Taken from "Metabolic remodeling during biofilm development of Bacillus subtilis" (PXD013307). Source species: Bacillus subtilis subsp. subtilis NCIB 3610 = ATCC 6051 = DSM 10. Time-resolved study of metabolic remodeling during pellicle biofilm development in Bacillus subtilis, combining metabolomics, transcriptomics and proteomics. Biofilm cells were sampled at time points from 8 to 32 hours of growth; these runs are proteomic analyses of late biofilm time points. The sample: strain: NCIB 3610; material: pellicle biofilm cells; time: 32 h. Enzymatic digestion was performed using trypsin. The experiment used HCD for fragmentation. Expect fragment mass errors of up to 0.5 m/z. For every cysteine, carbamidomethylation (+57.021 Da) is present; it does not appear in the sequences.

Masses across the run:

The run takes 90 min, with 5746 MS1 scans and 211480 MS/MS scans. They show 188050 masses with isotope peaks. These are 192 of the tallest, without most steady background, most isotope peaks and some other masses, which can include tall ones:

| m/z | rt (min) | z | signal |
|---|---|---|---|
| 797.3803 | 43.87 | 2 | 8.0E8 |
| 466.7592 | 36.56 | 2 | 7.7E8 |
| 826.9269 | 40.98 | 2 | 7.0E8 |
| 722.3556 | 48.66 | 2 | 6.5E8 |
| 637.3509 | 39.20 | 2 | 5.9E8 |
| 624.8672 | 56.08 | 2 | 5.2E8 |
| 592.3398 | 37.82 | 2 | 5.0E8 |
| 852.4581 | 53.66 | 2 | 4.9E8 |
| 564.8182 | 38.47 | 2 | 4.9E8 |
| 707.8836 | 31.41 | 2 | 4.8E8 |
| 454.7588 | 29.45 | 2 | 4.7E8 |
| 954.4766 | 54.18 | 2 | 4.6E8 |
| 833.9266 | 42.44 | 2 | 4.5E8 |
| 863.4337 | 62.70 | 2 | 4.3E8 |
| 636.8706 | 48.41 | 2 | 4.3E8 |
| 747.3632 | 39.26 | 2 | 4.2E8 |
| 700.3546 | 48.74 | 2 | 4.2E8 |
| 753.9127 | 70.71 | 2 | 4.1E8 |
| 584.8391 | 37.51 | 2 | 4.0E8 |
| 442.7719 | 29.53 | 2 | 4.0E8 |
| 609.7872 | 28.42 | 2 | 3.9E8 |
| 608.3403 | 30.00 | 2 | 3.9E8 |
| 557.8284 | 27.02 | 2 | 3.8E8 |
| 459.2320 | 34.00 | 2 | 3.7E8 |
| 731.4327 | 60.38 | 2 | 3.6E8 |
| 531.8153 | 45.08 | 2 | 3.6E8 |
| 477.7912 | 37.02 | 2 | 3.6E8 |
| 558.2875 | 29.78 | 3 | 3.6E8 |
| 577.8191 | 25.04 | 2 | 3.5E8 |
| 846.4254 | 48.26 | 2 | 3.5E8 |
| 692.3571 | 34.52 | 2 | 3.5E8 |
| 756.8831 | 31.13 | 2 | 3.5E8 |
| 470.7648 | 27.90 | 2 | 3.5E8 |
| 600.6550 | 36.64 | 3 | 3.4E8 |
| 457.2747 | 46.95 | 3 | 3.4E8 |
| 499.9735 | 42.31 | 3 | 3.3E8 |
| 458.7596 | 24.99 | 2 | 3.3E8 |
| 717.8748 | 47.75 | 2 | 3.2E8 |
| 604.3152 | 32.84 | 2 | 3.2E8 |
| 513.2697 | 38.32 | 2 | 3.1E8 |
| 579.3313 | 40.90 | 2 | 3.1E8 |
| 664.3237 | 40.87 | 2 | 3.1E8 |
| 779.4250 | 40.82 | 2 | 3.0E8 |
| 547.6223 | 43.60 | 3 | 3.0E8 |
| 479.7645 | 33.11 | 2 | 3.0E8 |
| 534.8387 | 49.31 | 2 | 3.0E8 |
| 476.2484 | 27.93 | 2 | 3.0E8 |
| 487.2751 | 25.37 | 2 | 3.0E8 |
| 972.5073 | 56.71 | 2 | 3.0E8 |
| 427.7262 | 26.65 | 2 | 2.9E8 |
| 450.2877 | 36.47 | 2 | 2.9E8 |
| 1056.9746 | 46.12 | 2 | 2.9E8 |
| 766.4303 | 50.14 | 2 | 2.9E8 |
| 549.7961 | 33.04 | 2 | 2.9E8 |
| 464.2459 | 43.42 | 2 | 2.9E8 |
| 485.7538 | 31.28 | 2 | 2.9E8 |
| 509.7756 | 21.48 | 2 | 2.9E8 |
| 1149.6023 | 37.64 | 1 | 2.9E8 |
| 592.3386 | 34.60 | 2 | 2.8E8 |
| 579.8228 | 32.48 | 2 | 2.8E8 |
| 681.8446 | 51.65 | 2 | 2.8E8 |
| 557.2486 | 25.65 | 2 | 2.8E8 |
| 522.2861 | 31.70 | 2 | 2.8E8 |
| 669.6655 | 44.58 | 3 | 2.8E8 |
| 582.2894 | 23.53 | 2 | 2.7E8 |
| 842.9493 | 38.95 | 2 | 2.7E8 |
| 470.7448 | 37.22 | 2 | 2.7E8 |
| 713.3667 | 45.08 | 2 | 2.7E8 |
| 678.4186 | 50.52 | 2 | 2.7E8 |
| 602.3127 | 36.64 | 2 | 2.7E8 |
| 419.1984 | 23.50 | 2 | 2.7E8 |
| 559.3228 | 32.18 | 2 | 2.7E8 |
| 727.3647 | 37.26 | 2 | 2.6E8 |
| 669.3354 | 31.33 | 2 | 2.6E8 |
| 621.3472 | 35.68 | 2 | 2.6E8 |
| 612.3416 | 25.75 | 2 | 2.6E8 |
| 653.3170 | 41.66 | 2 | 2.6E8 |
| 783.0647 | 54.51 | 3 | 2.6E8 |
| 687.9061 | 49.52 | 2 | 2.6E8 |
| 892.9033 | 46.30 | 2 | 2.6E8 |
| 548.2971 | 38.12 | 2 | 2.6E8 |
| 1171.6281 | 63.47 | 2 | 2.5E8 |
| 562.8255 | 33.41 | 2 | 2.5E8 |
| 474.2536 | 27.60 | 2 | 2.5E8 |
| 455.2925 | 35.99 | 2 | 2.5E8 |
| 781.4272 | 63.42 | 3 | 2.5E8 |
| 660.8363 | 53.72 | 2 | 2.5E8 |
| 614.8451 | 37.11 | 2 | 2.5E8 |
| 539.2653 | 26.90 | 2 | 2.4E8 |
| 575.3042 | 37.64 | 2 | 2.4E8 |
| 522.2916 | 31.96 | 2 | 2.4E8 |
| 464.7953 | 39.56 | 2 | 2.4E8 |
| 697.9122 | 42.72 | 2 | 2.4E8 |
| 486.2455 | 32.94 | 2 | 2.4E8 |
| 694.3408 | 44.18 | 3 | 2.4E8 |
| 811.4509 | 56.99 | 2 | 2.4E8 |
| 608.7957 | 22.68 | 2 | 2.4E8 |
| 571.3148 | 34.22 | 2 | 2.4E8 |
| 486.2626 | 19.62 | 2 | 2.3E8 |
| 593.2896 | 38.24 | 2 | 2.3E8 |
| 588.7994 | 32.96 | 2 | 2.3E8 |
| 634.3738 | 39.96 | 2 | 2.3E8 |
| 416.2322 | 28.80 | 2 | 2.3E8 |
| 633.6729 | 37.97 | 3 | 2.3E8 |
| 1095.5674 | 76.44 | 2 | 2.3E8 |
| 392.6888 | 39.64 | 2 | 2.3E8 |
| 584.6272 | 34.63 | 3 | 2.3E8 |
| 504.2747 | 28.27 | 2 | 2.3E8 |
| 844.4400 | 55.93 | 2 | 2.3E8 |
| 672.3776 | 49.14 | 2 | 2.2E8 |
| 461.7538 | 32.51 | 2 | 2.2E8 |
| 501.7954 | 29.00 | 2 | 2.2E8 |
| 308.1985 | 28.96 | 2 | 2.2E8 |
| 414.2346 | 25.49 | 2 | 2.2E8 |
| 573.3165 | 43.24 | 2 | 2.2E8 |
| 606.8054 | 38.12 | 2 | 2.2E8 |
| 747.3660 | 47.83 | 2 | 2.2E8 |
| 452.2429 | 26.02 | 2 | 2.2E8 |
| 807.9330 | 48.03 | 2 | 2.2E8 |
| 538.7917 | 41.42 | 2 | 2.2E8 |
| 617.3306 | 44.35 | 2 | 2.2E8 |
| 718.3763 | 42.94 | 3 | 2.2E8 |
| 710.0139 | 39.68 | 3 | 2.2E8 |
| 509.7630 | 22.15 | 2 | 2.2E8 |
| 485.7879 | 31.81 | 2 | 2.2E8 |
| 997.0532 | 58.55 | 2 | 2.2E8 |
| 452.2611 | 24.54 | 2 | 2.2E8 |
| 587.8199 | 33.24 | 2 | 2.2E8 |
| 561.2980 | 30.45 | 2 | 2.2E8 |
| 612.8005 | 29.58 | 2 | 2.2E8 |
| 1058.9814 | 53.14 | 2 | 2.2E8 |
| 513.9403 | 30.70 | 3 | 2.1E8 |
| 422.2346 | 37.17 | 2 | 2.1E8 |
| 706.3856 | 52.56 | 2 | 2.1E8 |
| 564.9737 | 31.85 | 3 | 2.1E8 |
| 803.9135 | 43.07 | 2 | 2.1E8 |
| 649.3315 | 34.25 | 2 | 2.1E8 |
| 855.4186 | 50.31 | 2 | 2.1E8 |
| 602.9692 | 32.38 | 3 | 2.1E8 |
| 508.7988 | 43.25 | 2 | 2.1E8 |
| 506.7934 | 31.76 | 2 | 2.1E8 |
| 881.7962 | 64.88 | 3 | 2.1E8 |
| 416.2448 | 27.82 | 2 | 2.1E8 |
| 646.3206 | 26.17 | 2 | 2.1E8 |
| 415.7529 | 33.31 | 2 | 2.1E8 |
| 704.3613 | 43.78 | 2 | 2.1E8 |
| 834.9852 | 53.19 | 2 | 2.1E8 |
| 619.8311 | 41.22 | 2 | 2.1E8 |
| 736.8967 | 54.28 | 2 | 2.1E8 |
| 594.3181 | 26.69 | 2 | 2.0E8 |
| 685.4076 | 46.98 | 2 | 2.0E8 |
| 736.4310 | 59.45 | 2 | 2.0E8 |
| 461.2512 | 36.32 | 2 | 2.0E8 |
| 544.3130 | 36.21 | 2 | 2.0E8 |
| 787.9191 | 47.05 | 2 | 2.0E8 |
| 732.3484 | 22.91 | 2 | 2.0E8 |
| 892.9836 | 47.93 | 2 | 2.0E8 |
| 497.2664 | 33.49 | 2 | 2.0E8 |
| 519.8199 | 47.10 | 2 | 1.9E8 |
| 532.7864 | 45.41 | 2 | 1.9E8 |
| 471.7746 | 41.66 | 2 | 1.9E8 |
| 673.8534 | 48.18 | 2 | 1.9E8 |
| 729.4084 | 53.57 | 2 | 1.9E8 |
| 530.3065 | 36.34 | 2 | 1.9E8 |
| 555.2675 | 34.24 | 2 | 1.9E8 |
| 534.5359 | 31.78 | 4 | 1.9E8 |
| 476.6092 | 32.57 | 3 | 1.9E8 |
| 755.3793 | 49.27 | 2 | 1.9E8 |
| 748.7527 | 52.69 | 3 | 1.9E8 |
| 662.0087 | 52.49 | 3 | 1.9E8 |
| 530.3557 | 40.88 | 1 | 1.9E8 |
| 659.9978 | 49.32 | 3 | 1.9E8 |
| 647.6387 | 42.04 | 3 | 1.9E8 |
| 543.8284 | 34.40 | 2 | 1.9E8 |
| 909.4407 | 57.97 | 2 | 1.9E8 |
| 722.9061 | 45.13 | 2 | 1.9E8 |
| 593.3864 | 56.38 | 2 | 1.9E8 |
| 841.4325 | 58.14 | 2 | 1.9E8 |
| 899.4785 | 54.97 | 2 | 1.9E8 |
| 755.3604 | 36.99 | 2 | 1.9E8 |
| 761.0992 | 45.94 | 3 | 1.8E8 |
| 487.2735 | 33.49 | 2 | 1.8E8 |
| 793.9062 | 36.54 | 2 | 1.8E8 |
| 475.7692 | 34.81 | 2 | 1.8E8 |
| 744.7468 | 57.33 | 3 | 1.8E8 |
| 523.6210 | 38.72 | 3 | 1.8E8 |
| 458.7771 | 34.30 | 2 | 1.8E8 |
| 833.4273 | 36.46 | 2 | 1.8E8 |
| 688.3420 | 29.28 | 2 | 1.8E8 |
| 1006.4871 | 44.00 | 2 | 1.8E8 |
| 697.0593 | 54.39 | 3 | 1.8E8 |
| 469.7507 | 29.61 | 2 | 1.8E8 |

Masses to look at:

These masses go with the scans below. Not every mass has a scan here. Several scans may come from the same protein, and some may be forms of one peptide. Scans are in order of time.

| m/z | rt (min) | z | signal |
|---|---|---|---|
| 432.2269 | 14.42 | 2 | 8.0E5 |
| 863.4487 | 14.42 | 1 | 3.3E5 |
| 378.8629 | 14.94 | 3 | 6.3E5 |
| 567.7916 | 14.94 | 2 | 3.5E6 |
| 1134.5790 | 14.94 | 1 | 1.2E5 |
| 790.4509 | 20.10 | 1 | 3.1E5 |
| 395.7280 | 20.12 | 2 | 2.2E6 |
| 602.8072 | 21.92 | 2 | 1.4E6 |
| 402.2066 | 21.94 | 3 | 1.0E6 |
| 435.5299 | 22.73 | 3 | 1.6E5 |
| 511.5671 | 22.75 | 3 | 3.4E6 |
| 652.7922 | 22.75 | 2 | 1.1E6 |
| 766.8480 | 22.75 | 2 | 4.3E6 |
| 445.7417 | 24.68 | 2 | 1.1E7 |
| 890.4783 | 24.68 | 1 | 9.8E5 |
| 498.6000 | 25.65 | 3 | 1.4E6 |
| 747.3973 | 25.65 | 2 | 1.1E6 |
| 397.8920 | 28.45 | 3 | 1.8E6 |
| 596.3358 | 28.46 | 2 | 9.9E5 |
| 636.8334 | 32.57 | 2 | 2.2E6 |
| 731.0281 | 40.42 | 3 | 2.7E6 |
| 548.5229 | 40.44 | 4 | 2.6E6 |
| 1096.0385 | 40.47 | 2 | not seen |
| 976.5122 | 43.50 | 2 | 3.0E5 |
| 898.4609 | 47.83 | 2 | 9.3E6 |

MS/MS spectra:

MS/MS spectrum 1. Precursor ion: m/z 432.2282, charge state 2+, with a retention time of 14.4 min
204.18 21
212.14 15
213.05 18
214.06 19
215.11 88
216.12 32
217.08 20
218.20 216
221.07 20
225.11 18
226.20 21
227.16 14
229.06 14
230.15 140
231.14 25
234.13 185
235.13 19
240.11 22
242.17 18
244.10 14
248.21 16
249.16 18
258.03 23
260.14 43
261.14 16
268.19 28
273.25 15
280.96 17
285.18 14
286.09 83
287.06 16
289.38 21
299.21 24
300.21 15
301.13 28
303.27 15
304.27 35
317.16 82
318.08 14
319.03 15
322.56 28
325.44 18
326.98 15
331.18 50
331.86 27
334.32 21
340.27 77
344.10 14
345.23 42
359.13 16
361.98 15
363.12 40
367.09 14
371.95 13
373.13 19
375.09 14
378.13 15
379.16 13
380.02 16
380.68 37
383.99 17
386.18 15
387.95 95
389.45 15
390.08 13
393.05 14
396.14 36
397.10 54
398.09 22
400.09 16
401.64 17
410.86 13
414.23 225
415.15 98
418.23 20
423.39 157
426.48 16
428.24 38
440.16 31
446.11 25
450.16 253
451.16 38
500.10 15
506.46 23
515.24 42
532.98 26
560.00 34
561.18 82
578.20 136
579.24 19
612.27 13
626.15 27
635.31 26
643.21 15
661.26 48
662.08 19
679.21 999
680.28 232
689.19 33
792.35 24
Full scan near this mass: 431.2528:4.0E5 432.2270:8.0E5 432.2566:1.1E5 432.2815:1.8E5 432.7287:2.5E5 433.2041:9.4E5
Best candidate: AITQSESK (prob. 99%)
Protein: Uncharacterized membrane protein YmfM (ymfM, O31771)
Fragment annotation: y2 = 234.13, a3 = 258.03, b3-18 = 268.19, b3 = 286.09, y3 = 363.12, b4-18 = 396.14, b4 = 414.23, p-18(2+) = 423.39, y4 = 450.16, y4 iso1 = 451.16, y5-17 = 561.18, y5 = 578.20, y5 iso1 = 579.24, y6-18 = 661.26, y6-18 iso1 = 662.08, y6 = 679.21, y6 iso1 = 680.28, y7 = 792.35

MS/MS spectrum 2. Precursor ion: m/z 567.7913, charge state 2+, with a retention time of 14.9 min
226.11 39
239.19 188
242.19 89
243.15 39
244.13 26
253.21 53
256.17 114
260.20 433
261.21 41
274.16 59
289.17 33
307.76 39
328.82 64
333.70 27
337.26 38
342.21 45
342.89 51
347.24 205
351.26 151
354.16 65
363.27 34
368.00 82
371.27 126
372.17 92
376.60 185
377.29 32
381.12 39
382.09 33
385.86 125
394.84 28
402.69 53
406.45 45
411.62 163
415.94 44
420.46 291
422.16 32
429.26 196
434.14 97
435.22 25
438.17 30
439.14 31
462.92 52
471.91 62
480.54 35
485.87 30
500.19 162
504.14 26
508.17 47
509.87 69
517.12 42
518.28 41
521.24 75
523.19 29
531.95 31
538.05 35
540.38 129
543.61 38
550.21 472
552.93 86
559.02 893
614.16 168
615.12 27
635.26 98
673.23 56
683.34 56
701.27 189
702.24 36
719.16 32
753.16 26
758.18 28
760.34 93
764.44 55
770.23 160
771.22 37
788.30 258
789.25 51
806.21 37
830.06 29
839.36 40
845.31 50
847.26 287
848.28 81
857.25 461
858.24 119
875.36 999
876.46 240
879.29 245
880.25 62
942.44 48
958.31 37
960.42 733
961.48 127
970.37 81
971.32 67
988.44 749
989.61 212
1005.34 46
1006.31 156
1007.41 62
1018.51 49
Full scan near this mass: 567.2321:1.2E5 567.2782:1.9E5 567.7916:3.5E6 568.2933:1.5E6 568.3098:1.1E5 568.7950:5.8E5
Best candidate: VRDENSSSLK (prob. 99%)
Protein: Uncharacterized membrane protein YmfM (ymfM, O31771)
Fragment annotation: b2-17 = 239.19, y2-18 = 242.19, b2 = 256.17, y2 = 260.20, y3 = 347.24, b6(2+) = 351.26, b3-17 = 354.16, b3 = 371.27, y4 = 434.14, y4 iso1 = 435.22, b4 = 500.19, y5 = 521.24, p-18(2+) = 559.02, b5 = 614.16, b5 iso1 = 615.12, y6 = 635.26, b6-18 = 683.34, b6 = 701.27, b6 iso1 = 702.24, a7 = 760.34, b7-18 = 770.23, b7 = 788.30, b7 iso1 = 789.25, b8-18 = 857.25, b8-18 iso1 = 858.24, b8 = 875.36, b8 iso1 = 876.46, y8 = 879.29, y8 iso1 = 880.25, b9-18 = 970.37, b9 = 988.44, b9 iso1 = 989.61

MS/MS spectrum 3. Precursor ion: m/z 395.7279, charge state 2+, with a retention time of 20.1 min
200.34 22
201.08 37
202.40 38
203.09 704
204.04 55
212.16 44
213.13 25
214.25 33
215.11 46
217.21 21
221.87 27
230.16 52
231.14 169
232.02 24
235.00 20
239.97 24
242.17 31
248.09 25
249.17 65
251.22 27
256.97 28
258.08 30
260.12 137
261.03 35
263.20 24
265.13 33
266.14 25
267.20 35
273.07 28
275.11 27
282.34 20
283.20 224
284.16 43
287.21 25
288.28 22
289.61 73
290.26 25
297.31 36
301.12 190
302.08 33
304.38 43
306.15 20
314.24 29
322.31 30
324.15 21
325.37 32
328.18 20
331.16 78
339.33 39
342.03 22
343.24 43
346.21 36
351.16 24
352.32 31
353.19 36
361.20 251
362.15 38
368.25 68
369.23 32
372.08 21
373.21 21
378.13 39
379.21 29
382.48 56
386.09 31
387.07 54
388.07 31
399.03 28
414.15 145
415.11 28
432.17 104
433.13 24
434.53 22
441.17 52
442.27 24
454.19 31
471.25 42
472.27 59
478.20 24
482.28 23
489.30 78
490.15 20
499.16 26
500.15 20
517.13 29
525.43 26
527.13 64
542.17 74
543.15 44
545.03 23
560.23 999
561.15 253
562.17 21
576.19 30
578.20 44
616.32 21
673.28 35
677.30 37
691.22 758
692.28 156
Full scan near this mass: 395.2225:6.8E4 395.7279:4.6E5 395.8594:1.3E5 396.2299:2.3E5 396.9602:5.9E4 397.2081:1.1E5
Best candidate: VMAQTIK (prob. 95%)
Protein: Uncharacterized membrane protein YmfM (ymfM, O31771)
Fragment annotation: a2 = 203.09, b2 = 231.14, y2 = 260.12, y3 = 361.20, y3 iso1 = 362.15, y4 = 489.30, y4 iso1 = 490.15, y5 = 560.23, y5 iso1 = 561.15, y6 = 691.22, y6 iso1 = 692.28

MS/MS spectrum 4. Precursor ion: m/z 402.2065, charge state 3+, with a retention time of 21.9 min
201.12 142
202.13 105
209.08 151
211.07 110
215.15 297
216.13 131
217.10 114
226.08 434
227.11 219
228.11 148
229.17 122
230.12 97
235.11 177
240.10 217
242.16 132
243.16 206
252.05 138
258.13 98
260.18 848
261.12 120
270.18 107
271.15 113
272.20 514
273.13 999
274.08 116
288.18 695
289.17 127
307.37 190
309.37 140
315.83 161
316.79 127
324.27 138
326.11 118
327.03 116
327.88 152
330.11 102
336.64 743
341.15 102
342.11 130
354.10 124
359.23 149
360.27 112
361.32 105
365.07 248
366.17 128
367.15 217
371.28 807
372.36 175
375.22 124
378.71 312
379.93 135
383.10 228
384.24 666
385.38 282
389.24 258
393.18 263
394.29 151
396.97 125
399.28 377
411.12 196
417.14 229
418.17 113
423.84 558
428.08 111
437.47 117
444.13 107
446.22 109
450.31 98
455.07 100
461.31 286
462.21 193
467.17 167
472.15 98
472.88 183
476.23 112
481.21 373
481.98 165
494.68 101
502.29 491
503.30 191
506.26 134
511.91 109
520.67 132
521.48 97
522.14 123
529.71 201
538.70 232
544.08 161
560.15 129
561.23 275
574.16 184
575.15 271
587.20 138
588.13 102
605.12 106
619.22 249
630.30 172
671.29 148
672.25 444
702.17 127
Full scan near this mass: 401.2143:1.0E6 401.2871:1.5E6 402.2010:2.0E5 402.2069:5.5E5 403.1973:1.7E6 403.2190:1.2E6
Best candidate: ENDSEKLEIK (prob. 99%)
Protein: Uncharacterized membrane protein YmfM (ymfM, O31771)
Fragment annotation: b2-18 = 226.08, y2 = 260.18, b5(2+) = 288.18, y3 = 389.24, y7(2+) = 423.84, b4 = 446.22, y8(2+) = 481.21, y4 = 502.29, y4 iso1 = 503.30, b5 = 575.15, y5 = 630.30

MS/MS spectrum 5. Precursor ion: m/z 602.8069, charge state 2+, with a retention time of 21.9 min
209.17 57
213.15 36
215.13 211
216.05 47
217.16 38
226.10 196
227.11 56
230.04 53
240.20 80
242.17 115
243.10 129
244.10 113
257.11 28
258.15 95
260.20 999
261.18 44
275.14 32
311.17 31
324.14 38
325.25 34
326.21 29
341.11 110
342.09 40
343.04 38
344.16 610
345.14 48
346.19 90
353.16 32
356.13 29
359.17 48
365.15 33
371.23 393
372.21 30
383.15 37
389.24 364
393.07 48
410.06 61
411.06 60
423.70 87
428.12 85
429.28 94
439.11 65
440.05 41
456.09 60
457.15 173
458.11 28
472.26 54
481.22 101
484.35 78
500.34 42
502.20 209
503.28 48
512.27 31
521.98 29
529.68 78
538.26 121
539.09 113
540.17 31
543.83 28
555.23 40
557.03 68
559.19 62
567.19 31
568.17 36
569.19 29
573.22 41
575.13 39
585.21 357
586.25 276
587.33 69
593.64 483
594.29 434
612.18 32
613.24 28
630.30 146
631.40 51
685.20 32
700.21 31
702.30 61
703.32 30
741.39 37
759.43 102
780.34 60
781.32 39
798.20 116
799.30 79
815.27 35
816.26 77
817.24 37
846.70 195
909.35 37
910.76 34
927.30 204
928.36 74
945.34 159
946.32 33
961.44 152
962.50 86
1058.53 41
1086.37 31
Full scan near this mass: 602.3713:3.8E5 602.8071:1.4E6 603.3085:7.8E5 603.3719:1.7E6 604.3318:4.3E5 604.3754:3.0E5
The same neutral mass as scan 4, in a different charge state and at about the same time. Shared peaks include scan 4's b5, y2, y3, y4, y5, y7(2+) and y8(2+).
Best candidate: ENDSEKLEIK (prob. 99%)
Protein: Uncharacterized membrane protein YmfM (ymfM, O31771)
Fragment annotation: b2-18 = 226.10, y2-18 = 242.17, y2-17 = 243.10, b2 = 244.10, y2 = 260.20, b3-18 = 341.11, b3 = 359.17, y3-18 or y6-18(2+) = 371.23, y3 = 389.24, y7(2+) = 423.70, b4-18 = 428.12, y8(2+) = 481.22, y4 = 502.20, y4 iso1 = 503.28, y9(2+) = 538.26, b5 = 575.13, p-18(2+) = 593.64, y5 = 630.30, y5 iso1 = 631.40, b6-18 = 685.20, y6-18 = 741.39, y6 = 759.43, b7 = 816.26, b7 iso1 = 817.24, b8-18 = 927.30, b8 = 945.34, b8 iso1 = 946.32, y8 = 961.44, y8 iso1 = 962.50

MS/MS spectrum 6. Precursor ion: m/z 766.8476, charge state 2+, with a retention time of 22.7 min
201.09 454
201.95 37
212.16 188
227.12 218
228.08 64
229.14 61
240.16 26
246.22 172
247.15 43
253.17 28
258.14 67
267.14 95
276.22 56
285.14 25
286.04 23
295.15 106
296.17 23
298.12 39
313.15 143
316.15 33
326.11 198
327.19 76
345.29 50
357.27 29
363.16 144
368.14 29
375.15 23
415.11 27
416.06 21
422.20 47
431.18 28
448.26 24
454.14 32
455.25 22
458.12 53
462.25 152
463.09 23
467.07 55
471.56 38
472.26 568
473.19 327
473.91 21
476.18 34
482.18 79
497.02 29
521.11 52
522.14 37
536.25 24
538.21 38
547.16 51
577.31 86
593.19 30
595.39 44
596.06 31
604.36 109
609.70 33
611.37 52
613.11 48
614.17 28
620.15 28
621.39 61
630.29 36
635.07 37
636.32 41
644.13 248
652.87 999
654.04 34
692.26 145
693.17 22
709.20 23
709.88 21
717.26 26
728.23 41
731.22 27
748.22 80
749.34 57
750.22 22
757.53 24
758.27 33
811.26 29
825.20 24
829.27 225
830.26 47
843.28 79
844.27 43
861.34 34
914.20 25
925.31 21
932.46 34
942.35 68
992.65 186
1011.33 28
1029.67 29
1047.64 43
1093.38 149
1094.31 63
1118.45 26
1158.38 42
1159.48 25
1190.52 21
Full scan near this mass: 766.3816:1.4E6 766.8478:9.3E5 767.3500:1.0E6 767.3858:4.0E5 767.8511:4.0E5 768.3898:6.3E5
Best candidate: DIPNTYHDDVSEK (prob. 99%)
Protein: Uncharacterized membrane protein YmfM (ymfM, O31771)
Fragment annotation: a2 = 201.09, y2-18 = 258.14, y2 = 276.22, a3 = 298.12, b3 = 326.11, y3 = 363.16, b4-18 = 422.20, y4 = 462.25, y4 iso1 = 463.09, y5 = 577.31, y10(2+) = 604.36, y11(2+) = 652.87, y6 = 692.26, y6 iso1 = 693.17, y7 = 829.27, y7 iso1 = 830.26, y9 = 1093.38, y9 iso1 = 1094.31

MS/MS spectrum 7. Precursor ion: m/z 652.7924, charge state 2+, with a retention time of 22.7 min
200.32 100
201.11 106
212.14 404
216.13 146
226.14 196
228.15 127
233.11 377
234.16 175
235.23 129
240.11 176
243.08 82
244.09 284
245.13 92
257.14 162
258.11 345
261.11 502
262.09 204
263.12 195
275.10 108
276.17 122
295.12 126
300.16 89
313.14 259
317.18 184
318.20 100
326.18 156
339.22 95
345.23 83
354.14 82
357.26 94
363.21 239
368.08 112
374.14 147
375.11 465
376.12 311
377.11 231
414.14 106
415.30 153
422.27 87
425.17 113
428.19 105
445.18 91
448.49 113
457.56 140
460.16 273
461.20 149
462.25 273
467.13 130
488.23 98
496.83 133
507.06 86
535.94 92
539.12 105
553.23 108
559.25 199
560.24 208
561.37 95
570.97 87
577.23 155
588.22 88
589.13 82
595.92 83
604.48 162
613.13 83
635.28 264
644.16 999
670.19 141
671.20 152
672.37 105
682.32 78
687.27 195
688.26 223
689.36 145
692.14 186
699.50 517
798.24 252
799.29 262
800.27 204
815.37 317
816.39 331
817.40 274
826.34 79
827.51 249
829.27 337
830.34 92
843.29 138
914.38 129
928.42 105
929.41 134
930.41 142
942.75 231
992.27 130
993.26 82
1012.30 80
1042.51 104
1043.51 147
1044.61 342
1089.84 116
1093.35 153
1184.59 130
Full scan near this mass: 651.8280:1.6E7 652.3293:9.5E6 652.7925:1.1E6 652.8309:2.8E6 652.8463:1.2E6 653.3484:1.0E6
Compared with scan 6, this peptide measures about 228.11 Da lighter. The two peak together, so the shorter may have broken off the longer in the ion source. Recurring here: that scan's y2, y3, y4, y5 and y7.
Best candidate: PNTYHDDVSEK (prob. 99%)
Protein: Uncharacterized membrane protein YmfM (ymfM, O31771)
Fragment annotation: b2 = 212.14, y2-18 = 258.11, y2 = 276.17, b3-18 = 295.12, b3 = 313.14, y3-18 = 345.23, y3 = 363.21, y7(2+) = 415.30, y4 = 462.25, y8(2+) = 496.83, y5-18 = 559.25, y5-17 = 560.24, y5-17 iso1 = 561.37, y5 = 577.23, p-18(2+) = 644.16, b7-17 = 826.34, y7 = 829.27, y7 iso1 = 830.34, b7 = 843.29

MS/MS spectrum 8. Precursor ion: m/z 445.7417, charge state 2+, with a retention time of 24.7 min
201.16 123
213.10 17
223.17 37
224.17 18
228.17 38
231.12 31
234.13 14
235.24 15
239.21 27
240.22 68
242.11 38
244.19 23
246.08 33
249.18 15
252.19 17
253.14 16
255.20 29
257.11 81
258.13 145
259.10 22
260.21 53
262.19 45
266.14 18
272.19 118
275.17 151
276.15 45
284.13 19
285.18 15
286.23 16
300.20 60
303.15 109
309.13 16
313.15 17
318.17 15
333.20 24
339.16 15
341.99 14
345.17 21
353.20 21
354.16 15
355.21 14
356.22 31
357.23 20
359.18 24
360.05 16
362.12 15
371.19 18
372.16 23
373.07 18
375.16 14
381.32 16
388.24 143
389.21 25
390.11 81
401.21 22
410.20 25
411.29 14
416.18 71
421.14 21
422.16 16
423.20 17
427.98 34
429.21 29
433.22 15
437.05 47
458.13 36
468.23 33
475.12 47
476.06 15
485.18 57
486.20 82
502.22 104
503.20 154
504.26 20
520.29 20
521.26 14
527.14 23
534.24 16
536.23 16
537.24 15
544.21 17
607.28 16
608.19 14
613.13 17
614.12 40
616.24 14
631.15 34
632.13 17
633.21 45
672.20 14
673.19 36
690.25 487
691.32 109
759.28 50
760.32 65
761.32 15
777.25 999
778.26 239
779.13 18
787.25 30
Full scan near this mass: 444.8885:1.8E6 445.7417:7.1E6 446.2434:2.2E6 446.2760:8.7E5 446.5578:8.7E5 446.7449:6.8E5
Best candidate: ISGMNLQK (prob. 99%)
Protein: Uncharacterized membrane protein YmfM (ymfM, O31771)
Fragment annotation: b2 = 201.16, y2-18 = 257.11, b3 = 258.13, y2 = 275.17, y3 = 388.24, b5-17 = 486.20, y4 = 502.22, b5 = 503.20, b5 iso1 = 504.26, y6 = 690.25, y6 iso1 = 691.32, y7-17 = 760.32, y7-17 iso1 = 761.32, y7 = 777.25, y7 iso1 = 778.26

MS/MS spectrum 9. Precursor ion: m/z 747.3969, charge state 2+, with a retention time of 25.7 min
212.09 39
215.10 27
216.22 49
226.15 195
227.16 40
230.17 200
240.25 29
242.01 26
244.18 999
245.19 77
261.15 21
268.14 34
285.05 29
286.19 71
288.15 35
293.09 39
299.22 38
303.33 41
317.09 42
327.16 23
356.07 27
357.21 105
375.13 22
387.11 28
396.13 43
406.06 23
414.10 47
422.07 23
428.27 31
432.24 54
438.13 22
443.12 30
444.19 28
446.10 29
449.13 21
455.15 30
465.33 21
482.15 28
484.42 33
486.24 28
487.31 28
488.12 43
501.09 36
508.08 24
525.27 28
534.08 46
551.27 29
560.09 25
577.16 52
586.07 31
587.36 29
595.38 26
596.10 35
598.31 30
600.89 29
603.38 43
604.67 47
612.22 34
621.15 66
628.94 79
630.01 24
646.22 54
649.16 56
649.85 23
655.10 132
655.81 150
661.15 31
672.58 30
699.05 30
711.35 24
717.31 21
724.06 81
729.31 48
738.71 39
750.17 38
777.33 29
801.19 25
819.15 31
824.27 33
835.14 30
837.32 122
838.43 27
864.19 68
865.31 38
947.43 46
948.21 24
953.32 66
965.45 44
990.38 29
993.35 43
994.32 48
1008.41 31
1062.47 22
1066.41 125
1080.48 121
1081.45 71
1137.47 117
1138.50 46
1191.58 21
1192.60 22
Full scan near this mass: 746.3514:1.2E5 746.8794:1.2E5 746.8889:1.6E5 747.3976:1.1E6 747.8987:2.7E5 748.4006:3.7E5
Against scan 1, this peptide measures about 630.34 Da heavier. Recurring here: scan 1's b3 and b4. Moved by the same mass: that scan's y4 to 1080.48 (y9 here).
Best candidate: AITQSESKYEIPK (prob. 99%)
Protein: Uncharacterized membrane protein YmfM (ymfM, O31771)
Fragment annotation: y2-18 = 226.15, y2 = 244.18, b3-18 = 268.14, b3 = 286.19, y3 = 357.21, b4-18 = 396.13, b4 = 414.10, y4 = 486.24, b5 = 501.09, b6-18 = 612.22, y5 = 649.16, y11(2+) = 655.81, b7 = 717.31, y6 = 777.33, b9-18 = 990.38, b9 = 1008.41, y9-18 = 1062.47, y9 = 1080.48, y9 iso1 = 1081.45, b10 = 1137.47, b10 iso1 = 1138.50

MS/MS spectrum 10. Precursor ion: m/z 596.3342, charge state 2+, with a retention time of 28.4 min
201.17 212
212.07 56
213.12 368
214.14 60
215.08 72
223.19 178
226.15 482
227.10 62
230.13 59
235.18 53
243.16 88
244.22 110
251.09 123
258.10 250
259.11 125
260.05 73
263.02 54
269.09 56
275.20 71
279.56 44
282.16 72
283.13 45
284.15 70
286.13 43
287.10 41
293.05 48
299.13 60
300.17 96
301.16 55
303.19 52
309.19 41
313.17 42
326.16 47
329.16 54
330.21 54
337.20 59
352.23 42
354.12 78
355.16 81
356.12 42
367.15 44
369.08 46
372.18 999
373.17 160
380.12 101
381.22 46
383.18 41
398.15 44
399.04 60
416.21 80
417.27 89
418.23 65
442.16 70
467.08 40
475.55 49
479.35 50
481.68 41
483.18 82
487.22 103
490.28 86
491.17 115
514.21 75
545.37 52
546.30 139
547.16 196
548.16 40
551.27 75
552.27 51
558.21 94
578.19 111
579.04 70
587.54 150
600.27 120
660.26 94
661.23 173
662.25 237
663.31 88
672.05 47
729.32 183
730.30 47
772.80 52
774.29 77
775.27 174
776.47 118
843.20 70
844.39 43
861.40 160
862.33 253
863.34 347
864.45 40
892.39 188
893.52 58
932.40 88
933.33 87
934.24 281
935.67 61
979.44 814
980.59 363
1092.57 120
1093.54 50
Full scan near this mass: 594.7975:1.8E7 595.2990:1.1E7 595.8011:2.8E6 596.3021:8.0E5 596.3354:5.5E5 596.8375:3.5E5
Best candidate: VLSYELDPKK (prob. 99%)
Protein: Uncharacterized membrane protein YmfM (ymfM, O31771)
Fragment annotation: b2 = 213.12, y2-17 = 258.10, y2 = 275.20, b3-18 = 282.16, b3 = 300.17, y3-17 = 355.16, y3 = 372.18, y3 iso1 = 373.17, y4 = 487.22, y8(2+) = 490.28, p-18(2+) = 587.54, y5 = 600.27, y6 = 729.32, y6 iso1 = 730.30, y7 = 892.39, y7 iso1 = 893.52, y8 = 979.44, y8 iso1 = 980.59, y9 = 1092.57, y9 iso1 = 1093.54

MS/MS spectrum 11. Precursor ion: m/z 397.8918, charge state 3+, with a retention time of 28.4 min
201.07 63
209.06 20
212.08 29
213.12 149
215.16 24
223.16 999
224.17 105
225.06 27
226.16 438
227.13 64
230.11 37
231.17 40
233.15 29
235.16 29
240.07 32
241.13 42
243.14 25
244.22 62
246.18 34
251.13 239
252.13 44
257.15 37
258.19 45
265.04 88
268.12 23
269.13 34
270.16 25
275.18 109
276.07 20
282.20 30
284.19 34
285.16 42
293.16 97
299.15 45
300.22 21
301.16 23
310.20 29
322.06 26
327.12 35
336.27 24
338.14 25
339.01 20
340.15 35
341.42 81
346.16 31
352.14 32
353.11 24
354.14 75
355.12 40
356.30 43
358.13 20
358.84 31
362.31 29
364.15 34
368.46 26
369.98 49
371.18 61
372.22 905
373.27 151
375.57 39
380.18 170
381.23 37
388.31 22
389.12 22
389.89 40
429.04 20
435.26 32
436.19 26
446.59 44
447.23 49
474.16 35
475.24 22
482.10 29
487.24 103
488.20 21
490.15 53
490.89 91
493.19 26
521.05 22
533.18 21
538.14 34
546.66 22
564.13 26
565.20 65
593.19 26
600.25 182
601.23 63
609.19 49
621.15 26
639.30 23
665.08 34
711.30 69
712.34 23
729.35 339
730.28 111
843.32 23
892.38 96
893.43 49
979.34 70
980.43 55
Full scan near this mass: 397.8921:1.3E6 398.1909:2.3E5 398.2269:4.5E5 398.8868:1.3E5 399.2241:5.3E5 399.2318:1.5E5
Same neutral mass as scan 10, at another charge and at about the same time. The peaks in common include that scan's b2, y2, y3, y4, y5, y6 and y7.
Best candidate: VLSYELDPKK (prob. 99%)
Protein: Uncharacterized membrane protein YmfM (ymfM, O31771)
Fragment annotation: b2 = 213.12, y2 = 275.18, y3 = 372.22, y3 iso1 = 373.27, y4 = 487.24, y4 iso1 = 488.20, y5 = 600.25, y5 iso1 = 601.23, y6 = 729.35, y6 iso1 = 730.28, y7 = 892.38, y7 iso1 = 893.43

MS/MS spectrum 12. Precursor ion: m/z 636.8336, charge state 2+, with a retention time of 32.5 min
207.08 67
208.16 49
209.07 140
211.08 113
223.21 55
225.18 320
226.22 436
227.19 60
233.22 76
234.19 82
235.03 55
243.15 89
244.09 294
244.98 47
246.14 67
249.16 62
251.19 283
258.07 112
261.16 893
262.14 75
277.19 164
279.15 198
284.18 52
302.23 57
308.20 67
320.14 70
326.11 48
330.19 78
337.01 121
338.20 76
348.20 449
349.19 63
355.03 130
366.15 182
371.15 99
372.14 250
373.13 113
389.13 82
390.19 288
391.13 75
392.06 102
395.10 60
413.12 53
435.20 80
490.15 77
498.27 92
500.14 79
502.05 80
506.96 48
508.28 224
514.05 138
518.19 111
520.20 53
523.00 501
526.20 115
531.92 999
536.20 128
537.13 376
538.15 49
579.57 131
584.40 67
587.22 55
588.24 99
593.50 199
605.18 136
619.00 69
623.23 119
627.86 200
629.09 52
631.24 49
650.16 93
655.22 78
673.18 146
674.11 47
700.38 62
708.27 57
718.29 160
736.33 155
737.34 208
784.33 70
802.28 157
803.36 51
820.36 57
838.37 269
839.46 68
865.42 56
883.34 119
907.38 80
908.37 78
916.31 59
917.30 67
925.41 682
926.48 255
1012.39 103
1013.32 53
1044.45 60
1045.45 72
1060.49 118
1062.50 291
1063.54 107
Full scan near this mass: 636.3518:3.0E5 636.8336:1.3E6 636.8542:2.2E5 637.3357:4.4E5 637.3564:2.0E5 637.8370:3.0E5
Best candidate: none found

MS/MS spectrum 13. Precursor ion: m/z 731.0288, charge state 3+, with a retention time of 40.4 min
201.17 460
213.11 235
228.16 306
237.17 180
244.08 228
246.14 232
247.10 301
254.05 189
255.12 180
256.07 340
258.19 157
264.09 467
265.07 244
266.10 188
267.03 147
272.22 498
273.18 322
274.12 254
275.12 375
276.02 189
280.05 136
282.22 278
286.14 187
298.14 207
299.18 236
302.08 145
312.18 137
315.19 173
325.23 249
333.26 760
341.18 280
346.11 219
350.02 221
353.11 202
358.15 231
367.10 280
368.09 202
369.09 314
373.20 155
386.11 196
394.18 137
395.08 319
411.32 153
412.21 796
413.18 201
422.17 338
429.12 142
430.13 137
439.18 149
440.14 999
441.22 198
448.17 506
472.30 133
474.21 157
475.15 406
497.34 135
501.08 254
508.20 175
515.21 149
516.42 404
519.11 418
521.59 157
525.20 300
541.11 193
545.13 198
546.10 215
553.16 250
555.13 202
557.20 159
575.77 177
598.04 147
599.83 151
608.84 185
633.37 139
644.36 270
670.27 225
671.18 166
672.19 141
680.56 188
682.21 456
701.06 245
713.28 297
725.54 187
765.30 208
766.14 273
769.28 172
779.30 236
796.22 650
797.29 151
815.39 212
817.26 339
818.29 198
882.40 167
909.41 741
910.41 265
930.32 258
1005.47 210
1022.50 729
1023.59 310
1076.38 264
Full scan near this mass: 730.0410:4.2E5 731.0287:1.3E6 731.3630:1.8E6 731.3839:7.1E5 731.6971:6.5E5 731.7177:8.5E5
Best candidate: QYAEAVGLDADQLFEEHKK (prob. 99%)
Protein: Uncharacterized membrane protein YmfM (ymfM, O31771)
Fragment annotation: a2 = 264.09, y2 = 275.12, b3-17 = 346.11, y3 = 412.21, y3 iso1 = 413.18, b9(2+) or b4-18 = 474.21, y4 = 541.11, b5-18 = 545.13, y5 = 670.27, y11(2+) = 680.56, y13(2+) = 765.30, b8-17 or y14(2+) = 815.39, y6 = 817.26, y6 iso1 = 818.29, y7 = 930.32

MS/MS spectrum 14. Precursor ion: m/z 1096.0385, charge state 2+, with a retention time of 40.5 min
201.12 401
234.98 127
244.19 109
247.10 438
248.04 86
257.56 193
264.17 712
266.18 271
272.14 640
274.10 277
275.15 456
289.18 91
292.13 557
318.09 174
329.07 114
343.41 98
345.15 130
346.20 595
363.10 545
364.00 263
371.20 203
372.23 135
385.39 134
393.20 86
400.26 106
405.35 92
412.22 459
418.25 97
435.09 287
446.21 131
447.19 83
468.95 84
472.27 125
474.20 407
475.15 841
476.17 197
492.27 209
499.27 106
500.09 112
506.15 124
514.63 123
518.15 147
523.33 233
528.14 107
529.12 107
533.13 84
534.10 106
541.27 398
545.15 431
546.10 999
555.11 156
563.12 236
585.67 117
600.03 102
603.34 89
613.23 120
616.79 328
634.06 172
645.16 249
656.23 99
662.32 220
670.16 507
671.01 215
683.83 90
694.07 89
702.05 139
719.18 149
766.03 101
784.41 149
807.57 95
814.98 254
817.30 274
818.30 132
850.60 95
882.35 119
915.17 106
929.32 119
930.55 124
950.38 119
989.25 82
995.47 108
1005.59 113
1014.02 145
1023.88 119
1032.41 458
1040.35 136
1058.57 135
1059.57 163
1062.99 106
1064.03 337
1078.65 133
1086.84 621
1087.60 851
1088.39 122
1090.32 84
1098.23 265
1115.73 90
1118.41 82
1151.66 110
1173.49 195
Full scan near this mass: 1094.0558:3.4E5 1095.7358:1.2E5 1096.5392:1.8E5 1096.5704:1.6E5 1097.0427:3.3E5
The same neutral mass as scan 13, at another charge and at about the same time. Recurring here: scan 13's y2, y3, y4, y5, y6 and y7.
Best candidate: QYAEAVGLDADQLFEEHKK (prob. 99%)
Protein: Uncharacterized membrane protein YmfM (ymfM, O31771)
Fragment annotation: a2 = 264.17, b2-18 = 274.10, y2 = 275.15, b2 = 292.13, b3-18 = 345.15, b3 = 363.10, y3 = 412.22, b4-18 = 474.20, b4-17 = 475.15, b4-17 iso1 = 476.17, b4 = 492.27, y4 = 541.27, b5-18 = 545.15, b5-17 = 546.10, b5 = 563.12, b6-17 = 645.16, b6 = 662.32, y5 = 670.16, y5 iso1 = 671.01, b7 = 719.18, y14(2+) = 814.98, y6 = 817.30, y6 iso1 = 818.30, y15(2+) = 850.60, y7 = 930.55, y18(2+) = 1032.41, y8 = 1058.57, p-18(2+) = 1086.84, y9 = 1173.49

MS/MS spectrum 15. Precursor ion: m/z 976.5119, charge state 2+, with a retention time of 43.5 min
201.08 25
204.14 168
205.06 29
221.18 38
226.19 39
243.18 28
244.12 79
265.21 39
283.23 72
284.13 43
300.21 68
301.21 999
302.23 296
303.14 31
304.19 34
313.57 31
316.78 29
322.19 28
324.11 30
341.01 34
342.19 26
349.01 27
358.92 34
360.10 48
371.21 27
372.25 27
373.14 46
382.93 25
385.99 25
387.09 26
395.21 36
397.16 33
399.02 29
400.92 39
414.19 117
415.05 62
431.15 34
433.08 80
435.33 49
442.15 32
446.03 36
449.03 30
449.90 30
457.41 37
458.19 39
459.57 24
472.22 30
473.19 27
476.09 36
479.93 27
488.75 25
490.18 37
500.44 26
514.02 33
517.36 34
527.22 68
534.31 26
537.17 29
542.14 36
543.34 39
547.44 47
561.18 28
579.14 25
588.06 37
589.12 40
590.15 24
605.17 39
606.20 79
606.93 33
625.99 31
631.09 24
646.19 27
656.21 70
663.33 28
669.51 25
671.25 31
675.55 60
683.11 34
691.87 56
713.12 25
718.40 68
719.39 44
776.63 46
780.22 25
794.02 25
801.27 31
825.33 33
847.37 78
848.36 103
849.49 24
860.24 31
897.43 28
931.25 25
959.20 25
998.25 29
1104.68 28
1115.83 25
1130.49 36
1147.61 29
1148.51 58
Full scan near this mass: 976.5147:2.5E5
Best candidate: RYLTALEEGNYDIIPGK (prob. 99%)
Protein: Uncharacterized membrane protein YmfM (ymfM, O31771)
Fragment annotation: y2 = 204.14, y3 = 301.21, y4 = 414.19, y5 = 527.22, b4 = 534.31, b5 = 605.17, b6 = 718.40, b7 = 847.37, b10-17 = 1130.49, b10 = 1147.61

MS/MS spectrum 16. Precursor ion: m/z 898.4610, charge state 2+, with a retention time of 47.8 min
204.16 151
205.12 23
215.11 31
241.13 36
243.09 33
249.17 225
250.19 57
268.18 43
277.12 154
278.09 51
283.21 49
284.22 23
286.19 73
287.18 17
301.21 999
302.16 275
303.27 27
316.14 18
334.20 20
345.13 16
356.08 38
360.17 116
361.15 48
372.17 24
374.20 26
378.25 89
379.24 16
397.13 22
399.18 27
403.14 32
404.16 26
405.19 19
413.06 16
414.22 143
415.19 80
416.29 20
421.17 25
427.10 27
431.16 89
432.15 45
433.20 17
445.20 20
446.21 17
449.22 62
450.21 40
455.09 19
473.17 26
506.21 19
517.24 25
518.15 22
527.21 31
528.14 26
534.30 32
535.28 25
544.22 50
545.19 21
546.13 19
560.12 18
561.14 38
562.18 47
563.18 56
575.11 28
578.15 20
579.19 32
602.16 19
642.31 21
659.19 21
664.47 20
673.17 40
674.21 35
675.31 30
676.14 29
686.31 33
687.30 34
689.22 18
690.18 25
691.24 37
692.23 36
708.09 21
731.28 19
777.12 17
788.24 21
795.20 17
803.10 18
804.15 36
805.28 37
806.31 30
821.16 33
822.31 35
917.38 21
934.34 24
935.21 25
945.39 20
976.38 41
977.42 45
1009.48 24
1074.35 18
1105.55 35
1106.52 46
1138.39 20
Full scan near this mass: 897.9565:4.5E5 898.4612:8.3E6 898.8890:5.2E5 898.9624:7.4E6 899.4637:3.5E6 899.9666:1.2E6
Against scan 15, the neutral mass is about 156.10 Da lighter. Shared peaks include scan 15's y2, y3, y4 and y5. Moved by the same mass: scan 15's b4 to 378.25 (b3 here), b5 to 449.22 (b4 here), b6 to 562.18 (b5 here), b7 to 691.24 (b6 here).
Best candidate: YLTALEEGNYDIIPGK (prob. 99%)
Protein: Uncharacterized membrane protein YmfM (ymfM, O31771)
Fragment annotation: y2 = 204.16, a2 = 249.17, b2 = 277.12, y3-18 = 283.21, y3 = 301.21, b3-18 = 360.17, b3 = 378.25, b3 iso1 = 379.24, y4 = 414.22, a4 = 421.17, b4-18 = 431.16, b4 = 449.22, y5 = 527.21, a5 = 534.30, b5 = 562.18, y6 = 642.31, b6 = 691.24, y7 = 805.28, y10 = 1105.55

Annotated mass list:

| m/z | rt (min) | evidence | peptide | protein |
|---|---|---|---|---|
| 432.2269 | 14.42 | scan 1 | AITQSESK | ymfM |
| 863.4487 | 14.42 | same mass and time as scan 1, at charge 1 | AITQSESK | ymfM |
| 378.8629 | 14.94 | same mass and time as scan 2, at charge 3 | VRDENSSSLK | ymfM |
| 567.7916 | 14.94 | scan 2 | VRDENSSSLK | ymfM |
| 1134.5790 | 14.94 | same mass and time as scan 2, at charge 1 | VRDENSSSLK | ymfM |
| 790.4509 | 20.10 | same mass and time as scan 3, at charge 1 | VMAQTIK | ymfM |
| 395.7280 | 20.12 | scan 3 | VMAQTIK | ymfM |
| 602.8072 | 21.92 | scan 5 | ENDSEKLEIK | ymfM |
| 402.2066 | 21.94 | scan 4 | ENDSEKLEIK | ymfM |
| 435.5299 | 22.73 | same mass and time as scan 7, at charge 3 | PNTYHDDVSEK | ymfM |
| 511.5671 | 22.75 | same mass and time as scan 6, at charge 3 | DIPNTYHDDVSEK | ymfM |
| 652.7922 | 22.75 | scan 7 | PNTYHDDVSEK | ymfM |
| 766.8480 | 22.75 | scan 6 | DIPNTYHDDVSEK | ymfM |
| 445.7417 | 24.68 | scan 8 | ISGMNLQK | ymfM |
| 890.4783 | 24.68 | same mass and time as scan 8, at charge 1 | ISGMNLQK | ymfM |
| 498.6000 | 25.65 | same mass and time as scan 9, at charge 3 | AITQSESKYEIPK | ymfM |
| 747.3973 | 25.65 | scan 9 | AITQSESKYEIPK | ymfM |
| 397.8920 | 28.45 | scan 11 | VLSYELDPKK | ymfM |
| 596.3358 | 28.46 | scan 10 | VLSYELDPKK | ymfM |
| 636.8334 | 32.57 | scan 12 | unassigned | - |
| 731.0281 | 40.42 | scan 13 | QYAEAVGLDADQLFEEHKK | ymfM |
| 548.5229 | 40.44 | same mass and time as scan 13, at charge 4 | QYAEAVGLDADQLFEEHKK | ymfM |
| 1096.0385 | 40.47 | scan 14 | QYAEAVGLDADQLFEEHKK | ymfM |
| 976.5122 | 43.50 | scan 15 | RYLTALEEGNYDIIPGK | ymfM |
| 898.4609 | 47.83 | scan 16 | YLTALEEGNYDIIPGK | ymfM |

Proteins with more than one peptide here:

- Scans 1, 2, 3, 4, 5, 6, 7, 8, 9, 10, 11, 13, 14, 15 and 16: 12 peptides of Uncharacterized membrane protein YmfM (ymfM, O31771). These scans cover residues 15-31, 40-79, 130-142, 173-182, 215-224 and 262-278 of its 288 residues.